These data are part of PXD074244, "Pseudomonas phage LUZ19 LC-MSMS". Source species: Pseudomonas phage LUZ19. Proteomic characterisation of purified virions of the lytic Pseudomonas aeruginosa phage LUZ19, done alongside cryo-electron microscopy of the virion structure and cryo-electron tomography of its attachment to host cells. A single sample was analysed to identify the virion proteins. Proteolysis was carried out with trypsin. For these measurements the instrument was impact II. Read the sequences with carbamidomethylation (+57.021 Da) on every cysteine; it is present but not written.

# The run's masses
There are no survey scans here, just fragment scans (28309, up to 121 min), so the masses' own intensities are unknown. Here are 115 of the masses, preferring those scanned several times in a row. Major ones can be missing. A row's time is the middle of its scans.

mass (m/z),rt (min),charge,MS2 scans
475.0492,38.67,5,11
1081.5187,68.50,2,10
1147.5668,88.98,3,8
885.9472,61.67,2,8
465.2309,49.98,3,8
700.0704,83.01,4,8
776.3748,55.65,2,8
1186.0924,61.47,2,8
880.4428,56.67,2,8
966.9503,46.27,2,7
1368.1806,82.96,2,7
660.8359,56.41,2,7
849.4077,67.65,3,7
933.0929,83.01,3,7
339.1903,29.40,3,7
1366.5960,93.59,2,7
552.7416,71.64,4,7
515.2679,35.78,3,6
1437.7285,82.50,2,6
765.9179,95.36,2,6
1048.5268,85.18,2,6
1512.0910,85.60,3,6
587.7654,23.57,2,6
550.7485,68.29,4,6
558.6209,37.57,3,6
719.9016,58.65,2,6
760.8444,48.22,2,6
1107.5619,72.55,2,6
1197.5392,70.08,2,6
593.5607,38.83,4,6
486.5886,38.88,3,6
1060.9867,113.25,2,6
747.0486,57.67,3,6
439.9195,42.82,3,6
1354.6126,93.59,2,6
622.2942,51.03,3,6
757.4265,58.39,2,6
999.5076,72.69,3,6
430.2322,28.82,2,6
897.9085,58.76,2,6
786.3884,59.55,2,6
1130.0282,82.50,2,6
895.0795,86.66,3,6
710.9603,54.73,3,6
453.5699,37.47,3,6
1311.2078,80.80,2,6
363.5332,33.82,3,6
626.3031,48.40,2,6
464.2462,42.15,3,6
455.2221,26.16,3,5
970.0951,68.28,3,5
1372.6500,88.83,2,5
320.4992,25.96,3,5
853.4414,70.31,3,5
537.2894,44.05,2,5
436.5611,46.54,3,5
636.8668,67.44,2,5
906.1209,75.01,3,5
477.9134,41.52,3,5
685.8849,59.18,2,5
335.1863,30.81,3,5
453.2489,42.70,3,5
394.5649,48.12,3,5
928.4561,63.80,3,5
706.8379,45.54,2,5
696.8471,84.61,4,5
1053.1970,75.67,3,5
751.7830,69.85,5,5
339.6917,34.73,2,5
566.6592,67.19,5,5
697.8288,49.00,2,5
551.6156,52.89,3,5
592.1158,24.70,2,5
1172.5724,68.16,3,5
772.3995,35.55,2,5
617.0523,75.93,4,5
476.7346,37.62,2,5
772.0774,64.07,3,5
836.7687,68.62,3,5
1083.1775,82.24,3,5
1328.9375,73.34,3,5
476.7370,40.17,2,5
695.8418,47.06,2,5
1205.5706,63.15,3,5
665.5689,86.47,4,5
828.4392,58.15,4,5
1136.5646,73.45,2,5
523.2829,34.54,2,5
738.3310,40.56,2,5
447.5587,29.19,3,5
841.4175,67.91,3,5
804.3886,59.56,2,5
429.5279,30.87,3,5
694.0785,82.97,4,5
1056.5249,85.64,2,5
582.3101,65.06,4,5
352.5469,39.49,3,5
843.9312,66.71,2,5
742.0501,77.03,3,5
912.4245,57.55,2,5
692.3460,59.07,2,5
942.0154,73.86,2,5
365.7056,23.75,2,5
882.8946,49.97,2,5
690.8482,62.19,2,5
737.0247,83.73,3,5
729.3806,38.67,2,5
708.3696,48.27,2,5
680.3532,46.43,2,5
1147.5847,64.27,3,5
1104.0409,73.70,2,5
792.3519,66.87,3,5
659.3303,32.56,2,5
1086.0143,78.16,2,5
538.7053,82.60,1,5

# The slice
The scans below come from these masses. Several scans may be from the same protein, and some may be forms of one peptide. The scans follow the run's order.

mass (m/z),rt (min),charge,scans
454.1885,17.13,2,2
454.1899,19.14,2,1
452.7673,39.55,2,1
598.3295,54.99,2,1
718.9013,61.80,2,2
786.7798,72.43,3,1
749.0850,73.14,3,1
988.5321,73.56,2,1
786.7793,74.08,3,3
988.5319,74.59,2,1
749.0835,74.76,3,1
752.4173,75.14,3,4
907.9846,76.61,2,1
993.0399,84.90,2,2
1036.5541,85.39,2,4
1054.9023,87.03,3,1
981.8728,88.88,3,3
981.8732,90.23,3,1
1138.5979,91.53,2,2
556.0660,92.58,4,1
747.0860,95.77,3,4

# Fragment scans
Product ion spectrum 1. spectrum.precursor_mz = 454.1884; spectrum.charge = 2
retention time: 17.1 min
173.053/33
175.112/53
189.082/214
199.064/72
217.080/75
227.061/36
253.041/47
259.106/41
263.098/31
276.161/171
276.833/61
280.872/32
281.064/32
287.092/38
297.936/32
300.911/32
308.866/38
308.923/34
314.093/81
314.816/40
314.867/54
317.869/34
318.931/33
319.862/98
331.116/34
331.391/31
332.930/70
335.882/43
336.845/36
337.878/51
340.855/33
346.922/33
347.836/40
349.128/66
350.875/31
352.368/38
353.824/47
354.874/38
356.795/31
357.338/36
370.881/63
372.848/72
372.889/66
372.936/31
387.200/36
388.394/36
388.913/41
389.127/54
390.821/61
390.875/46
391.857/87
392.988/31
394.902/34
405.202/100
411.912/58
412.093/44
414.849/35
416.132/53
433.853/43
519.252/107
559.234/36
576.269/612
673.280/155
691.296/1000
Sequence: DTDGNETR [0.99]
Source protein: Phage particle protein (gp48, A9J7E5)
Fragment annotation: DG internal (173.053), a2+ (189.082), b2+ (217.080), y2+ (276.161), b3-H2O+ (314.093), y3-H2O+ (387.200), b4+ (389.127), y3+ (405.202), y4+ (519.252), y5-NH3+ (559.234), y5+ (576.269), y6-H2O+ (673.280), y6+ (691.296)

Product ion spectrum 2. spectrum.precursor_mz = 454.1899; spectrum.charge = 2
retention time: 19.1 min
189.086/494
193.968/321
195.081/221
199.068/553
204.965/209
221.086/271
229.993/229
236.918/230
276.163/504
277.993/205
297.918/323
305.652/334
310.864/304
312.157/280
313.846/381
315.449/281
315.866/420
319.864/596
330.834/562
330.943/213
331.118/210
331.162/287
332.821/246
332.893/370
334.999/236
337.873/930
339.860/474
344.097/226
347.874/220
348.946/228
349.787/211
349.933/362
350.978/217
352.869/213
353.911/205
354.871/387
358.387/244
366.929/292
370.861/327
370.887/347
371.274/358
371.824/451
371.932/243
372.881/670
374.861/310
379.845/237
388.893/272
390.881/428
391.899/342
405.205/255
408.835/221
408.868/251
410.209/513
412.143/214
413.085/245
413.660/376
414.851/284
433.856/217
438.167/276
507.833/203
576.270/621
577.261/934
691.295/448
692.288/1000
Same precursor as scan 1, but 2 min later. Shared peaks include scan 1's y2+, y3+, y5+ and y6+.
Sequence: DTDGNETR [0.90]
Source protein: Phage particle protein (gp48, A9J7E5)
Fragment annotation: a2+ (189.086), b2-H2O+ (199.068), y2+ (276.163), y3+ (405.205), y5+ (576.270), y6+ (691.295)

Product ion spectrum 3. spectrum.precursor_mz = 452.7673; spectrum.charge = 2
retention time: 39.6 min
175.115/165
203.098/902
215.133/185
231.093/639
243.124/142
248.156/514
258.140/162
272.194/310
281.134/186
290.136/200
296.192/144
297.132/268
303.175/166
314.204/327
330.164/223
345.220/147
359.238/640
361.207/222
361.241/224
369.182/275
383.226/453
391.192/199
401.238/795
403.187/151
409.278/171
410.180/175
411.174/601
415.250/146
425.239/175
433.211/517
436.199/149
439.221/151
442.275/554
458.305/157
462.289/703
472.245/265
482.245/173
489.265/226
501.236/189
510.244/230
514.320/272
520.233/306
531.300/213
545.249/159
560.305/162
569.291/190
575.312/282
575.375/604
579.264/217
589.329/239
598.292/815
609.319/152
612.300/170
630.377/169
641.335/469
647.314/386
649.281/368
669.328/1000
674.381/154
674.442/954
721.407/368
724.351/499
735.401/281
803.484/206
Sequence: TEVITITK [0.99]
Source protein: Phage particle protein (gp48, A9J7E5)
Fragment annotation: a2+ (203.098), b2+ (231.093), y2+ (248.156), VIT-H2O internal (296.192), VIT internal (314.204), b3+ (330.164), y3+ (361.241), b4-H2O+ (425.239), y4+ (462.289), y5+ (575.375), y6+ (674.442), y7+ (803.484)

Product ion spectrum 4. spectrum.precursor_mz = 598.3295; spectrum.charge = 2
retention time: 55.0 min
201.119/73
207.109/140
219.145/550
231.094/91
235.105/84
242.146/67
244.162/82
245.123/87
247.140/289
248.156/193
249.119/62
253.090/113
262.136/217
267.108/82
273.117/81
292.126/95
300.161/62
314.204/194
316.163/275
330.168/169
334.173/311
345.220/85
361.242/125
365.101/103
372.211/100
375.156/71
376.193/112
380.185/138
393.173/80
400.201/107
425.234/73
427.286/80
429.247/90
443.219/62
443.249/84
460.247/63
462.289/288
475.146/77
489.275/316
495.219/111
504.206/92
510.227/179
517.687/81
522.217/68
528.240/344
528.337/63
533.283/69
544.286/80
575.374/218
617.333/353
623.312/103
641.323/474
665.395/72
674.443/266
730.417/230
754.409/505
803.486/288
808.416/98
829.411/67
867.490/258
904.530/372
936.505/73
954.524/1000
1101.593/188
Relative to scan 3, the neutral mass is about 291.12 Da heavier. Recurring here: that scan's y2+, y3+, y4+, y5+, y6+ and y7+. Moved by the same mass: scan 3's b2+ to 522.217 (b5+ here).
Sequence: SGFTEVITITK [0.99]
Source protein: Phage particle protein (gp48, A9J7E5)
Fragment annotation: y2+ (248.156), b3+ (292.126), y3+ (361.242), b4+ (393.173), y4+ (462.289), b5-H2O+ (504.206), b5+ (522.217), y5+ (575.374), y6+ (674.443), y7+ (803.486), y8+ (904.530)

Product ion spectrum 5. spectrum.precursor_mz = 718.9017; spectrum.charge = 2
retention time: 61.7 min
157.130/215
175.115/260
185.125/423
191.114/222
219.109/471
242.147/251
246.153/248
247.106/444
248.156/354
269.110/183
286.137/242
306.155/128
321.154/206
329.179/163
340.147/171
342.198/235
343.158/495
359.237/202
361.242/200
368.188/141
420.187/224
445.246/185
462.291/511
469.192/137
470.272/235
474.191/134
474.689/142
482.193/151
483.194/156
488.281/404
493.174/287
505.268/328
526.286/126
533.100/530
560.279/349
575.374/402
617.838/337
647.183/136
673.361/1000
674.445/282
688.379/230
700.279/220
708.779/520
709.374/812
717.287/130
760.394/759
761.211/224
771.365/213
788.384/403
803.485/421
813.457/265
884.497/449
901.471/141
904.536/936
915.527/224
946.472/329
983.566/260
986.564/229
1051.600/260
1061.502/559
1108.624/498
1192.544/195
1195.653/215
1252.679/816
Compared with scan 4, the neutral mass is about 241.14 Da heavier. The peaks in common include scan 4's y2+, y3+, y4+, y5+, y6+, y7+ and y8+.
Sequence: ALGSGFTEVITITK [0.99]
Source protein: Phage particle protein (gp48, A9J7E5)
Fragment annotation: b3+ (242.147), y2+ (248.156), b4+ (329.179), y3+ (361.242), b5-H2O+ (368.188), y4+ (462.291), y5+ (575.374), y12-H2O++ (617.838), y6+ (674.445), y7+ (803.485), y8+ (904.536), y9+ (1051.600), y10+ (1108.624), y11+ (1195.653), y12+ (1252.679)

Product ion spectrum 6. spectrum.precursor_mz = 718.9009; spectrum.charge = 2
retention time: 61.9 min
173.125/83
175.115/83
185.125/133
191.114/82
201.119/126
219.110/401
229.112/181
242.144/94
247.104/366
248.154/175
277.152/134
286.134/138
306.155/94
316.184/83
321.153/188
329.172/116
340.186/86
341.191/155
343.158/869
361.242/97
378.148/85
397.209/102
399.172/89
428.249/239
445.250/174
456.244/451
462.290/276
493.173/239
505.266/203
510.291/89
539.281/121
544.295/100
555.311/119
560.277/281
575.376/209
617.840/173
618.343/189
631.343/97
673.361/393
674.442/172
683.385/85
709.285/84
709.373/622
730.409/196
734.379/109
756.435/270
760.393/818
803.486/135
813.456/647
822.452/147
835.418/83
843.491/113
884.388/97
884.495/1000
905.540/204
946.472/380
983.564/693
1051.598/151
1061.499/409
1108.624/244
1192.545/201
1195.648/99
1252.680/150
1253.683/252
The same precursor as scan 5 and at about the same time. Shared peaks include that scan's y4+, y5+, y6+, y7+, y9+, y10+, y11+ and y12+.
Sequence: ALGSGFTEVITITK [0.90]
Source protein: Phage particle protein (gp48, A9J7E5)
Fragment annotation: y3+ (361.242), y4+ (462.290), y5+ (575.376), y12-H2O++ (617.840), y12-H2O++ isotope (618.343), y6+ (674.442), y13++ (683.385), y7+ (803.486), y9+ (1051.598), y10+ (1108.624), y11+ (1195.648), y12+ (1252.680)

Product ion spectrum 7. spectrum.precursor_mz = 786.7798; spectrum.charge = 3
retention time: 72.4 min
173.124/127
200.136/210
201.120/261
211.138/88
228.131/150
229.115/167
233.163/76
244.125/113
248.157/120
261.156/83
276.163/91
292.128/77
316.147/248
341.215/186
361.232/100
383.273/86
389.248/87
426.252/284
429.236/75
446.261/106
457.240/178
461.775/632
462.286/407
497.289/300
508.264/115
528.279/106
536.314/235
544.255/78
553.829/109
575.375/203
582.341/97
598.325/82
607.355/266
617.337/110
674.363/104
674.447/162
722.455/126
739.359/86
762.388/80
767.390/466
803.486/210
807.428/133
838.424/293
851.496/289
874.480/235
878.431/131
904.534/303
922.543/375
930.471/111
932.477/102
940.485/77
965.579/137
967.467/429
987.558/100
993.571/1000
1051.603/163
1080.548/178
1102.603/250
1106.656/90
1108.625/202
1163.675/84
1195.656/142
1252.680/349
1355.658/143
Against scan 5, the neutral mass is about 921.53 Da heavier. Shared peaks include scan 5's y5+, y6+, y7+, y8+, y9+, y10+, y11+ and y12+. Shifted by that mass: scan 5's b3+ to 1163.675 (b11+ here).
Sequence: LIRPLEEAALGSGFTEVITITK [0.99]
Source protein: Phage particle protein (gp48, A9J7E5)
Fragment annotation: SGF internal (292.128), b3+ (383.273), b7++ (426.252), b8++ (461.775), y4+ (462.286), b9++ (497.289), b10++ (553.829), y5+ (575.375), b11++ (582.341), y6+ (674.447), b6+ (722.455), y7+ (803.486), b7+ (851.496), y8+ (904.534), b8+ (922.543), a9+ (965.579), b9+ (993.571), y9+ (1051.603), b10+ (1106.656), y10+ (1108.625), b11+ (1163.675), y11+ (1195.656), y12+ (1252.680)

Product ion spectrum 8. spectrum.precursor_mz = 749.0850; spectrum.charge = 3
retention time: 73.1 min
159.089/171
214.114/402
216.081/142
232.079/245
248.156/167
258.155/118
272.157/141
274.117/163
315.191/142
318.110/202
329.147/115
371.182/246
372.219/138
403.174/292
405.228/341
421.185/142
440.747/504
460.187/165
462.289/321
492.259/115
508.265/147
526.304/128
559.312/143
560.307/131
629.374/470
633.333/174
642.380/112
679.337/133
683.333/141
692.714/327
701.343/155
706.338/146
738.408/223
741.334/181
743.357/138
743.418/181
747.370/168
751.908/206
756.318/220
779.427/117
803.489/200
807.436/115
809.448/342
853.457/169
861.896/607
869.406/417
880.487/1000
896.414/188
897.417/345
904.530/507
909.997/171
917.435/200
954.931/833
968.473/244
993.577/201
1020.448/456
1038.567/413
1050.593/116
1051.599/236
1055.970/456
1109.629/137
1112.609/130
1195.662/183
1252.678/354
Relative to scan 7, this peptide measures about 113.08 Da lighter. The peaks in common include scan 7's y4+, y7+, y8+, y9+, y11+ and y12+. Shifted by that mass, divided by the ion's charge: scan 7's b7+ to 738.408 (b6+ here), b8+ to 809.448 (b7+ here), b8++ to 405.228 (b7++ here), b9+ to 880.487 (b8+ here), b9++ to 440.747 (b8++ here).
Sequence: IRPLEEAALGSGFTEVITITK [0.99]
Source protein: Phage particle protein (gp48, A9J7E5)
Fragment annotation: y2+ (248.156), b7++ (405.228), b8++ (440.747), y4+ (462.289), y9++ (526.304), b11-H2O++ (560.307), b6+ (738.408), prec-NH3+++ (743.418), y7+ (803.489), b7+ (809.448), b8+ (880.487), y8+ (904.530), b9+ (993.577), b10+ (1050.593), y9+ (1051.599), y11+ (1195.662), y12+ (1252.678)

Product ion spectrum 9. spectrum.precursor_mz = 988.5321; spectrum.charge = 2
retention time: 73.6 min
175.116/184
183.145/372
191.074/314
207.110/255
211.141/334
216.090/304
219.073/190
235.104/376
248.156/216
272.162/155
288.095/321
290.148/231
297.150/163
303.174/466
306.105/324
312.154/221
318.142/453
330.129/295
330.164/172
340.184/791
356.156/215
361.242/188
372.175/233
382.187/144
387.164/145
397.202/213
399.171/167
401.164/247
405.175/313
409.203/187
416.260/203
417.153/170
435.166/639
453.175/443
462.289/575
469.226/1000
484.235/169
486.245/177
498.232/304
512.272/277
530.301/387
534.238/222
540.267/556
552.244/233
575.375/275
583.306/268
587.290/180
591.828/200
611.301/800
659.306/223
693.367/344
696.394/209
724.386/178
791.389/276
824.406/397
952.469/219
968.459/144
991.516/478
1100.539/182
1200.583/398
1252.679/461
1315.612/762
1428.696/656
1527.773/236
Compared with scan 8, this peptide measures about 269.18 Da lighter. Shared peaks include scan 8's y2+, y4+ and y12+. Moved by the same mass: that scan's b6+ to 469.226 (b4+ here), b7+ to 540.267 (b5+ here), b8+ to 611.301 (b6+ here), b9+ to 724.386 (b7+ here).
Sequence: PLEEAALGSGFTEVITITK [0.99]
Source protein: Phage particle protein (gp48, A9J7E5)
Fragment annotation: a2+ (183.145), b2+ (211.141), y2+ (248.156), TEV-H2O internal (312.154), EEA internal (330.129), TEV internal (330.164), b3+ (340.184), y3+ (361.242), LEE internal (372.175), EEAA internal (401.164), y4+ (462.289), b4+ (469.226), a5+ (512.272), b5+ (540.267), y5+ (575.375), a6+ (583.306), b6+ (611.301), b7+ (724.386), y12+ (1252.679)

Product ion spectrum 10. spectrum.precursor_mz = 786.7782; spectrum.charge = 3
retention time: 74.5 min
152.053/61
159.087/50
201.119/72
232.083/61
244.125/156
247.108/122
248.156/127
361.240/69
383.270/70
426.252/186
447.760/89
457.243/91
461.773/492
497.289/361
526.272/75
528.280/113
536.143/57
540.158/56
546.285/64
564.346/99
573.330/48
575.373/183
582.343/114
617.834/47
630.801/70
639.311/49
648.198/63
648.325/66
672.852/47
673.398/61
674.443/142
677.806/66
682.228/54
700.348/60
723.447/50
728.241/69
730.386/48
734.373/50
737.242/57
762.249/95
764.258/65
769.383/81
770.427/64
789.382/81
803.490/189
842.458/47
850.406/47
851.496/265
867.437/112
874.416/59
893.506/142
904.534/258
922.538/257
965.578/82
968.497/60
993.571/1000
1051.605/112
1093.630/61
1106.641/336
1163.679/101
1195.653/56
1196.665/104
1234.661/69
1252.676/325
Same precursor as scan 7, but 2 min later. The peaks in common include that scan's b11++, y5+, y6+, y7+, y8+, y9+, y11+ and y12+.
Sequence: LIRPLEEAALGSGFTEVITITK [0.99]
Source protein: Phage particle protein (gp48, A9J7E5)
Fragment annotation: y2+ (248.156), y3+ (361.240), b3+ (383.270), b7++ (426.252), b8++ (461.773), b9++ (497.289), b11-H2O++ (573.330), y5+ (575.373), b11++ (582.343), y12-H2O++ (617.834), y6+ (674.443), y7+ (803.490), b7+ (851.496), y8+ (904.534), b8+ (922.538), a9+ (965.578), b9+ (993.571), y9+ (1051.605), b10+ (1106.641), b11+ (1163.679), y11+ (1195.653), y12-H2O+ (1234.661), y12+ (1252.676)

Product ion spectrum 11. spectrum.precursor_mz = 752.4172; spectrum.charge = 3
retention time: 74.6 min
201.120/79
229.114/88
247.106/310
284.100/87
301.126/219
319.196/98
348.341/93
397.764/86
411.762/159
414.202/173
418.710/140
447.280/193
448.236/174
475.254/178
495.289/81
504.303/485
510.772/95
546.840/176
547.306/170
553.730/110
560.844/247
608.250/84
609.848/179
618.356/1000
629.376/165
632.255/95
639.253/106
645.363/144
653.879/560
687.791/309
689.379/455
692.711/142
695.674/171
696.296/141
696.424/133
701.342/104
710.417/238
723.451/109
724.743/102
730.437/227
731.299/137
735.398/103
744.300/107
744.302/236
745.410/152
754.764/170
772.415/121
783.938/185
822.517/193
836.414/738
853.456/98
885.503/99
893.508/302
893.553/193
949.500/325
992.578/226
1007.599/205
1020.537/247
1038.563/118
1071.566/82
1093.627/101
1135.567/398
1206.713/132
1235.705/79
Sequence: KVRPELVANLDALM[Oxidation]AAVETAK [0.99]
Source protein: Phage particle protein (gp48, A9J7E5)
Fragment annotation: y2-NH3+ (201.120), y3+ (319.196), b7++ (411.762), y8++ (418.710), b8++ (447.280), y4+ (448.236), y9++ (475.254), b9++ (504.303), y10++ (510.772), y5+ (547.306), b10++ (560.844), b11-NH3++ (609.848), b12-NH3++ (645.363), b12++ (653.879), y7+ (689.379), b13++ (710.417), b6+ (723.451), y8-CH4SO+ (772.415), b14++ (783.938), b7+ (822.517), y8+ (836.414), y9-CH4SO+ (885.503), b8+ (893.553), y9+ (949.500), b9+ (1007.599), y10+ (1020.537), y11-CH4SO+ (1071.566), y11+ (1135.567), b11+ (1235.705)

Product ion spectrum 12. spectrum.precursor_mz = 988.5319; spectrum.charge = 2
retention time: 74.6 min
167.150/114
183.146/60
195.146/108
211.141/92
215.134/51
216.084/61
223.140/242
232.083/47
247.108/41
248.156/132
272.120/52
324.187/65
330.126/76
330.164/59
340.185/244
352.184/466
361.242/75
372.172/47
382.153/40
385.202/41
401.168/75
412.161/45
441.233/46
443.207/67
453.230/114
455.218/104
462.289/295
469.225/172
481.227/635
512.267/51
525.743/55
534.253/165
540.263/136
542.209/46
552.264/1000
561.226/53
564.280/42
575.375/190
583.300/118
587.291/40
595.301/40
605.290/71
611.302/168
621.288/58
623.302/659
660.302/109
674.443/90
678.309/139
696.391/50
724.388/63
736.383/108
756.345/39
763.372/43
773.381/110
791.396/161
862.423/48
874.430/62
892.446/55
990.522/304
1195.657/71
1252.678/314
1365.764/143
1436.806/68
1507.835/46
Same precursor as scan 9. Shared peaks include that scan's b5+, b6+, b7+, y2+, y3+, y4+, y5+ and y12+.
Sequence: PLEEAALGSGFTEVITITK [0.99]
Source protein: Phage particle protein (gp48, A9J7E5)
Fragment annotation: a2+ (183.146), b2+ (211.141), y2+ (248.156), EEA internal (330.126), TEV internal (330.164), b3+ (340.185), y3+ (361.242), EEAA internal (401.168), a4+ (441.233), y4+ (462.289), b4+ (469.225), a5+ (512.267), b5+ (540.263), y5+ (575.375), b6+ (611.302), y6+ (674.443), a7+ (696.391), b7+ (724.388), y11+ (1195.657), y12+ (1252.678), y13+ (1365.764), y14+ (1436.806), y15+ (1507.835)

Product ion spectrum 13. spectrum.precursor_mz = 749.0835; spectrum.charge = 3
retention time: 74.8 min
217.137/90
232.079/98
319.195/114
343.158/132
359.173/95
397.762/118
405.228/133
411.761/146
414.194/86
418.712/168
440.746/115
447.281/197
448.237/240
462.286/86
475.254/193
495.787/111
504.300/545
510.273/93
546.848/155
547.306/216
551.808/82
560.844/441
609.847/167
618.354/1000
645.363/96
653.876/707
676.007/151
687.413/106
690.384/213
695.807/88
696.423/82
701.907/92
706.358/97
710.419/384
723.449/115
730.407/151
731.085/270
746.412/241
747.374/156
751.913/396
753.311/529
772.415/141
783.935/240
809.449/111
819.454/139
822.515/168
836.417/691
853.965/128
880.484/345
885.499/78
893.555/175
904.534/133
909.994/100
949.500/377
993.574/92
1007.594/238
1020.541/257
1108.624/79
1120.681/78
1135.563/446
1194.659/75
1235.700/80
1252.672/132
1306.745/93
Same precursor as scan 8, but 2 min later. Shared peaks include that scan's b7+, b7++, b8+, b8++, b9+, y4+, y8+ and y12+.
Sequence: IRPLEEAALGSGFTEVITITK [0.90]
Source protein: Phage particle protein (gp48, A9J7E5)
Fragment annotation: b7++ (405.228), b8++ (440.746), y4+ (462.286), b7+ (809.449), b8+ (880.484), y8+ (904.534), b9+ (993.574), y10+ (1108.624), y12+ (1252.672)

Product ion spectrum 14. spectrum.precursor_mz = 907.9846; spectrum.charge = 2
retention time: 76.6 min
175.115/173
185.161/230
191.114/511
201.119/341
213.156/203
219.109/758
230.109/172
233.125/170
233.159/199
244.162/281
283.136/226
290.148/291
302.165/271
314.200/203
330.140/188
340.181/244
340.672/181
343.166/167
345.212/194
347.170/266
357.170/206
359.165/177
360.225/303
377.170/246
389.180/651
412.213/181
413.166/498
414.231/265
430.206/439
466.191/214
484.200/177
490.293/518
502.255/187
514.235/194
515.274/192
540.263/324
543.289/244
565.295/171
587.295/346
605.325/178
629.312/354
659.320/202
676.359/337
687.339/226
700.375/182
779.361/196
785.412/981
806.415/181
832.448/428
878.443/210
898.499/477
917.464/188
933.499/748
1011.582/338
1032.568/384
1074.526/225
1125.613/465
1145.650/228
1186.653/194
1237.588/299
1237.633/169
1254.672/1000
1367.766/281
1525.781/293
Sequence: AFAGTIENLIRPLEEAA [0.99]
Source protein: Phage particle protein (gp48, A9J7E5)
Fragment annotation: b2+ (219.109), b3+ (290.148), b4+ (347.170), b5-H2O+ (430.206), PLEEA internal (540.263), b6-H2O+ (543.289), y6+ (629.312), y7+ (785.412), y8+ (898.499), b9+ (917.464), y9+ (1011.582), y10+ (1125.613), b11+ (1186.653), y11-NH3+ (1237.633), y11+ (1254.672), y12+ (1367.766)

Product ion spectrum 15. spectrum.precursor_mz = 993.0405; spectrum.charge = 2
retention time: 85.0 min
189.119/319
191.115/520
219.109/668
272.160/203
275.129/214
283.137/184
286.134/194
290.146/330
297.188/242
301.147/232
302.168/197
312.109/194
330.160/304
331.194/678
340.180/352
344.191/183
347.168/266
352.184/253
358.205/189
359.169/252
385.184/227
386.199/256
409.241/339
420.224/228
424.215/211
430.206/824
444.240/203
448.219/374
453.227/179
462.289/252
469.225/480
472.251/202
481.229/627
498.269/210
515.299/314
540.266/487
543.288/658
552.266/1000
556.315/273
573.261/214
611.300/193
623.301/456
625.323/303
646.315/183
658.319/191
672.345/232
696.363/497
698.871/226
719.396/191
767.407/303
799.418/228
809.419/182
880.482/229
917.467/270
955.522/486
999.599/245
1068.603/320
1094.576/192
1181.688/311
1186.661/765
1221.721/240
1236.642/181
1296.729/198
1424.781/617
Compared with scan 14, this peptide measures about 170.11 Da heavier. Shared peaks include scan 14's b2+, b3+, b4+, b9+ and b11+. Shifted by that mass: that scan's y6+ to 799.418 (y8+ here), y7+ to 955.522 (y9+ here), y8+ to 1068.603 (y10+ here), y9+ to 1181.688 (y11+ here), y11+ to 1424.781 (y13+ here).
Sequence: AFAGTIENLIRPLEEAALG [0.99]
Source protein: Phage particle protein (gp48, A9J7E5)
Fragment annotation: a2+ (191.115), b2+ (219.109), GTI internal (272.160), b3+ (290.146), y4+ (331.194), b4+ (347.168), a5+ (420.224), b5-H2O+ (430.206), b5+ (448.219), PLEE internal (469.225), PLEEA internal (540.266), b6-H2O+ (543.288), PLEEAA internal (611.300), b7-H2O+ (672.345), y8+ (799.418), b9+ (917.467), y9+ (955.522), y10+ (1068.603), y11+ (1181.688), b11+ (1186.661), y13+ (1424.781)

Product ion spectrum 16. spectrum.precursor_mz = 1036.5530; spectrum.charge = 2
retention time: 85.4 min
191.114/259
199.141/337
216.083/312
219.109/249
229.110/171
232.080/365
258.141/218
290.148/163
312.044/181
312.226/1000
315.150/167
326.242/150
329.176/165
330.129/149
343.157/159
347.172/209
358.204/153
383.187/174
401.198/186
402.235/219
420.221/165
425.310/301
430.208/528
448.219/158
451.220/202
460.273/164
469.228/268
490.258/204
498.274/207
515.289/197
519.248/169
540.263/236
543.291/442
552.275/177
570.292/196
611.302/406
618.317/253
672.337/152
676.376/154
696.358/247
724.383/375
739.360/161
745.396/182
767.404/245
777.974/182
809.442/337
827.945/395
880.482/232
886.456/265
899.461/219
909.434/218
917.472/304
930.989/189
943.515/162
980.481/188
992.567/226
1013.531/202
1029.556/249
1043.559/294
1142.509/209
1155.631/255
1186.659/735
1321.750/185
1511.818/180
Compared with scan 15, the neutral mass is about 87.03 Da heavier. Recurring here: scan 15's b2+, b3+, b4+, b5+, b9+ and b11+. Shifted by that mass: that scan's y8+ to 886.456 (y9+ here), y10+ to 1155.631 (y11+ here), y13+ to 1511.818 (y14+ here).
Sequence: AFAGTIENLIRPLEEAALGS [0.90]
Source protein: Phage particle protein (gp48, A9J7E5)
Fragment annotation: a2+ (191.114), b2+ (219.109), y3-H2O+ (258.141), b3+ (290.148), y4-H2O+ (329.176), EEA internal (330.129), b4+ (347.172), a5+ (420.221), b5-H2O+ (430.208), b5+ (448.219), PLEE internal (469.228), PLEEA internal (540.263), b6-H2O+ (543.291), PLEEAA internal (611.302), b7-H2O+ (672.337), b15++ (827.945), y9+ (886.456), b9-H2O+ (899.461), b9+ (917.472), b10-NH3+ (1013.531), y11+ (1155.631), b11+ (1186.659), y14+ (1511.818)

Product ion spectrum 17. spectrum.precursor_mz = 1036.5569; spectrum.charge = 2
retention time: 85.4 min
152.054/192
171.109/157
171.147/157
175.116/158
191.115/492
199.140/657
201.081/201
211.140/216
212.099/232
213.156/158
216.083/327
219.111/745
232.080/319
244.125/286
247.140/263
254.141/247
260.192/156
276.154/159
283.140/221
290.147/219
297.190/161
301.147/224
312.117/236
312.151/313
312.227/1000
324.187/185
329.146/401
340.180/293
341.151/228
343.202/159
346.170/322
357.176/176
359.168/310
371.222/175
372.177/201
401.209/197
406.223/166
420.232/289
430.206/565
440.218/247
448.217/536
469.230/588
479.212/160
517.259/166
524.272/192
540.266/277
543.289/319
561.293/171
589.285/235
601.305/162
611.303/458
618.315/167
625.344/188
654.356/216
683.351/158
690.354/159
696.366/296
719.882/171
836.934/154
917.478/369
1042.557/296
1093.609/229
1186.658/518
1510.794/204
Same precursor as scan 16 and at about the same time. Recurring here: scan 16's b2+, b3+, b5+, b9+ and b11+.
Sequence: AFAGTIENLIRPLEEAALGS [0.85]
Source protein: Phage particle protein (gp48, A9J7E5)
Fragment annotation: a2+ (191.115), b2+ (219.111), y3+ (276.154), b3+ (290.147), IEN internal (357.176), LEE internal (372.177), b5-H2O+ (430.206), b5+ (448.217), PLEE internal (469.230), PLEEA internal (540.266), b6-H2O+ (543.289), b6+ (561.293), PLEEAA internal (611.303), b7+ (690.354), b9+ (917.478), y10+ (1042.557), b11+ (1186.658)

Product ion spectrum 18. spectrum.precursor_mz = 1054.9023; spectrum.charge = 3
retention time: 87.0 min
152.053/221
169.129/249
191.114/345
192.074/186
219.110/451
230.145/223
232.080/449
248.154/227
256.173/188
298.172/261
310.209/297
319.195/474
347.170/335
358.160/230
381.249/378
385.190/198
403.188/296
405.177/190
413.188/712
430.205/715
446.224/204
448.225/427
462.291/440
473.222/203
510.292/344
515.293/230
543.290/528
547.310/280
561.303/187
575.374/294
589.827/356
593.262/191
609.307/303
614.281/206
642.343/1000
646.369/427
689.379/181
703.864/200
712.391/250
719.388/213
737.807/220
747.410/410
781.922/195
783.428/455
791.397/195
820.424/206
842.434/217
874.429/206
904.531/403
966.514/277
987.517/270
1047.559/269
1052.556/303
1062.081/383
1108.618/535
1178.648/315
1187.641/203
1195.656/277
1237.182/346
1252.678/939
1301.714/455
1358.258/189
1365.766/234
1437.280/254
Compared with scan 7, the neutral mass is about 804.37 Da heavier. Recurring here: scan 7's y4+, y5+, y8+, y10+, y11+ and y12+. Shifted by that mass: that scan's b3+ to 1187.641 (b11+ here).
Sequence: AFAGTIEN[Deamidated]LIRPLEEAALGSGFTEVITITK [0.85]
Source protein: Phage particle protein (gp48, A9J7E5)
Fragment annotation: a2+ (191.114), b2+ (219.110), y2-H2O+ (230.145), b4+ (347.170), IEN[Deamidated] internal (358.160), b5-H2O+ (430.205), b5+ (448.225), y4+ (462.291), b6-H2O+ (543.290), b6+ (561.303), y5+ (575.374), y11-NH3++ (589.827), y8+ (904.531), b21-H2O++ (1047.559), y10+ (1108.618), y11-NH3+ (1178.648), b11+ (1187.641), y11+ (1195.656), y23++ (1237.182), y12+ (1252.678), y24++ (1301.714), y25++ (1358.258), y13+ (1365.766), y27++ (1437.280)

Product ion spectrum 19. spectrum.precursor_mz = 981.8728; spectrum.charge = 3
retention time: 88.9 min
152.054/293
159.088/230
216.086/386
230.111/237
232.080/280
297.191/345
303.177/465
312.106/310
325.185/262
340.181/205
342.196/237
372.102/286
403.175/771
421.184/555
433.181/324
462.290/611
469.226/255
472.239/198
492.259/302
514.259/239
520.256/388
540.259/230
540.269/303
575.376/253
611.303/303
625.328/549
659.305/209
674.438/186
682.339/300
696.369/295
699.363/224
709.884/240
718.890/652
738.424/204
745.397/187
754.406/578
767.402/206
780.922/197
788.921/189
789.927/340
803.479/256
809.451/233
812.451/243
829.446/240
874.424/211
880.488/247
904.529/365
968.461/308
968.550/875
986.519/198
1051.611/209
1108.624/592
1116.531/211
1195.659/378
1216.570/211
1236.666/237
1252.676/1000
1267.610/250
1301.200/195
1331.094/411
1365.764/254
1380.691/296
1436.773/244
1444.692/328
Relative to scan 7, this peptide measures about 585.28 Da heavier. Shared peaks include that scan's y5+, y6+, y7+, y8+, y9+, y10+, y11+ and y12+. Shifted by that mass, divided by the ion's charge: scan 7's b3+ to 968.550 (b9+ here), b7+ to 1436.773 (b13+ here), b7++ to 718.890 (b13++ here), b8++ to 754.406 (b14++ here), b9++ to 789.927 (b15++ here).
Sequence: AGTIENLIRPLEEAALGSGFTEVITITK [0.99]
Source protein: Phage particle protein (gp48, A9J7E5)
Fragment annotation: b3+ (230.111), b4-H2O+ (325.185), y4+ (462.290), PLEE internal (469.226), b5+ (472.239), y5+ (575.376), PLEEAA internal (611.303), y6+ (674.438), b7-NH3+ (682.339), b7+ (699.363), b13-H2O++ (709.884), b13++ (718.890), b14-H2O++ (745.397), b14++ (754.406), b15-H2O++ (780.922), b15++ (789.927), y7+ (803.479), b8+ (812.451), y8+ (904.529), b9+ (968.550), y9+ (1051.611), y10+ (1108.624), y11+ (1195.659), y23++ (1236.666), y12+ (1252.676), y24++ (1301.200), y13+ (1365.764), b13+ (1436.773)

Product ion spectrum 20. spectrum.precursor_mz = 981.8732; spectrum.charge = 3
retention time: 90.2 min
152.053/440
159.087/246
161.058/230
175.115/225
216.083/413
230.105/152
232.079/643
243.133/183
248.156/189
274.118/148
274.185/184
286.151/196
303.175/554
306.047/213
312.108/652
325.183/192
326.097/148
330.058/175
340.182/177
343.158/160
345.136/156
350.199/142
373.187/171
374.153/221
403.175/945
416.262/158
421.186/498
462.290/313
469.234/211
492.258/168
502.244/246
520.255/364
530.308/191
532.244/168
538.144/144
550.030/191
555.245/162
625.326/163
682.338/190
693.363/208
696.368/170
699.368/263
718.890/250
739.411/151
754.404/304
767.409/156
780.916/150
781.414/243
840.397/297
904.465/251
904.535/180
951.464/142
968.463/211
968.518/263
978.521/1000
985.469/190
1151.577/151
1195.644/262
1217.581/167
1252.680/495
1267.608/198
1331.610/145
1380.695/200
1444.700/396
Same precursor as scan 19. Recurring here: scan 19's b7+, b13++, b14++, y4+, y8+, y11+ and y12+.
Sequence: AGTIENLIRPLEEAALGSGFTEVITITK [0.85]
Source protein: Phage particle protein (gp48, A9J7E5)
Fragment annotation: y2+ (248.156), b4-H2O+ (325.183), y4+ (462.290), b7-NH3+ (682.338), b7+ (699.368), b13++ (718.890), b14++ (754.404), b15-H2O++ (780.916), b15-NH3++ (781.414), y8+ (904.535), y11+ (1195.644), y12+ (1252.680)

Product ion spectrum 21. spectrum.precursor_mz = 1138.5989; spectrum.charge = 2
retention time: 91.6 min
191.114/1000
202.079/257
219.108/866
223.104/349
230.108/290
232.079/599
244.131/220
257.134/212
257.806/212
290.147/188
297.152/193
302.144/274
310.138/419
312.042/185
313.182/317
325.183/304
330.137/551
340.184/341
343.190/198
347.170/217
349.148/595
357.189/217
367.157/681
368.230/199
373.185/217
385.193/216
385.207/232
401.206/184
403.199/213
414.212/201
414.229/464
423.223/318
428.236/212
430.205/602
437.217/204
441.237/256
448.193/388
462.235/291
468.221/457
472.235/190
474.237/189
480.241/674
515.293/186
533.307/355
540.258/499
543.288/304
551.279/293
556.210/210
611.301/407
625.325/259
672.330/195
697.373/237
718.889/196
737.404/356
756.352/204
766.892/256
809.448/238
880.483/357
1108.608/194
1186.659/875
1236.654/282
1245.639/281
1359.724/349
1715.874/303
Against scan 17, this peptide measures about 204.08 Da heavier. Shared peaks include scan 17's b2+, b3+ and b11+. Moved by the same mass: that scan's y3+ to 480.241 (y5+ here).
Sequence: AFAGTIENLIRPLEEAALGSGF [0.99]
Source protein: Phage particle protein (gp48, A9J7E5)
Fragment annotation: a2+ (191.114), GSG internal (202.079), b2+ (219.108), y2+ (223.104), b3+ (290.147), y3+ (310.138), AALG internal (313.182), PLE internal (340.184), b4+ (347.170), y4-H2O+ (349.148), y4+ (367.157), EAAL internal (385.207), b5-H2O+ (430.205), y5-H2O+ (462.235), y5+ (480.241), PLEEA internal (540.258), b6-H2O+ (543.288), y6+ (551.279), PLEEAA internal (611.301), b7-H2O+ (672.330), b11+ (1186.659), y13+ (1359.724), y16+ (1715.874)

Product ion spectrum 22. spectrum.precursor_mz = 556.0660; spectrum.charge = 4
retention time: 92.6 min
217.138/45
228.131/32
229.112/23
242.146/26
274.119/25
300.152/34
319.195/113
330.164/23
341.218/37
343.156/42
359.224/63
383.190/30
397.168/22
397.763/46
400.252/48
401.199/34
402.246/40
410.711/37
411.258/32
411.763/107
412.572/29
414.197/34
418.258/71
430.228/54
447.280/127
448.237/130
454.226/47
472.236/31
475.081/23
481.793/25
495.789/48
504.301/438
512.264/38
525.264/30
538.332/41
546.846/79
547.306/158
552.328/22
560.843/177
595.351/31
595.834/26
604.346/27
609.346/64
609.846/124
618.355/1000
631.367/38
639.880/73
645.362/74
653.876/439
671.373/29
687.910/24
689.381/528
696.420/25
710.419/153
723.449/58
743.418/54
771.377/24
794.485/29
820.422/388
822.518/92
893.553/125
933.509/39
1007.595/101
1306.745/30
Sequence: none found

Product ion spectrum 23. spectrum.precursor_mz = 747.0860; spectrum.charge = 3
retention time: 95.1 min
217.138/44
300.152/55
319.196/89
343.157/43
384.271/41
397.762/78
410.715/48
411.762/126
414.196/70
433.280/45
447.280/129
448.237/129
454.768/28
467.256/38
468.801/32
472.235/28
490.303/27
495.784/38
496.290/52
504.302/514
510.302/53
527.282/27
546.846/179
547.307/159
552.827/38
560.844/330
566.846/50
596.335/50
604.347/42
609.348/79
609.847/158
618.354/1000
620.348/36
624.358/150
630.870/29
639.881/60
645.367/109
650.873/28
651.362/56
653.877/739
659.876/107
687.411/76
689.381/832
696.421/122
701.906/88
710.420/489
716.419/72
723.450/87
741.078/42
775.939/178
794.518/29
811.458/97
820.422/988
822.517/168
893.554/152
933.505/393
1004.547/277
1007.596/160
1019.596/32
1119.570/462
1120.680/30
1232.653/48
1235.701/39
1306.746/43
Against scan 11, the neutral mass is about 15.99 Da lighter. Recurring here: that scan's b10++, b11+, b12++, b13++, y3+, y4+, y5+ and y7+. Moved by the same mass, divided by the ion's charge: scan 11's b14++ to 775.939, y8+ to 820.422, y8++ to 410.715, y9+ to 933.505, y9++ to 467.256.
Sequence: KVRPELVANLDALMAAVETAK [0.99]
Source protein: Phage particle protein (gp48, A9J7E5)
Fragment annotation: LDA internal (300.152), y3+ (319.196), b3+ (384.271), y8++ (410.715), b7++ (411.762), ANLD internal (414.196), b8++ (447.280), y4+ (448.237), y9++ (467.256), b9-NH3++ (495.784), RPEL internal (496.290), b9++ (504.302), y5+ (547.307), b10++ (560.844), b11-H2O++ (609.348), b11-NH3++ (609.847), b12-NH3++ (645.367), b12++ (653.877), y7+ (689.381), b13-NH3++ (701.906), b13++ (710.420), b6+ (723.450), prec-H2O+++ (741.078), b14++ (775.939), a7+ (794.518), b15++ (811.458), y8+ (820.422), b7+ (822.517), b8+ (893.554), y9+ (933.505), y10+ (1004.547), b9+ (1007.596), y11+ (1119.570), b10+ (1120.680), y12+ (1232.653), b11+ (1235.701), b12+ (1306.746)

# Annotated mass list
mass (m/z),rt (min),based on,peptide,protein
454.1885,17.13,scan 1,DTDGNETR,gp48
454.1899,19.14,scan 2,DTDGNETR,gp48
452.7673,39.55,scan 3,TEVITITK,gp48
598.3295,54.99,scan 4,SGFTEVITITK,gp48
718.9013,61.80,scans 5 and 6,ALGSGFTEVITITK,gp48
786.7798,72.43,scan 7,LIRPLEEAALGSGFTEVITITK,gp48
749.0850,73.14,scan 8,IRPLEEAALGSGFTEVITITK,gp48
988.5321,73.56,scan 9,PLEEAALGSGFTEVITITK,gp48
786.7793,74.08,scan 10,LIRPLEEAALGSGFTEVITITK,gp48
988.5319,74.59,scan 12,PLEEAALGSGFTEVITITK,gp48
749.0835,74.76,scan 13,IRPLEEAALGSGFTEVITITK,gp48
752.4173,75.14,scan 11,KVRPELVANLDALM[Oxidation]AAVETAK,gp48
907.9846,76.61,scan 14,AFAGTIENLIRPLEEAA,gp48
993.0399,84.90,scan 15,AFAGTIENLIRPLEEAALG,gp48
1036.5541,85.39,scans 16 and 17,AFAGTIENLIRPLEEAALGS,gp48
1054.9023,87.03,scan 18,AFAGTIEN[Deamidated]LIRPLEEAALGSGFTEVITITK,gp48
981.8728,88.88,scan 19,AGTIENLIRPLEEAALGSGFTEVITITK,gp48
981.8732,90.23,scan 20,AGTIENLIRPLEEAALGSGFTEVITITK,gp48
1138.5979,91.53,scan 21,AFAGTIENLIRPLEEAALGSGF,gp48
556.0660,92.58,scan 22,not assigned,-
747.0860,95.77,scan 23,KVRPELVANLDALMAAVETAK,gp48

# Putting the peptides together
- Scans 1, 2, 3, 4, 5, 6, 7, 8, 9, 10, 11, 12, 13, 14, 15, 16, 17, 18, 19, 20, 21 and 23: 14 peptides of Phage particle protein (gp48, A9J7E5). These scans cover residues 14-51 and 56-76 of its 81 residues.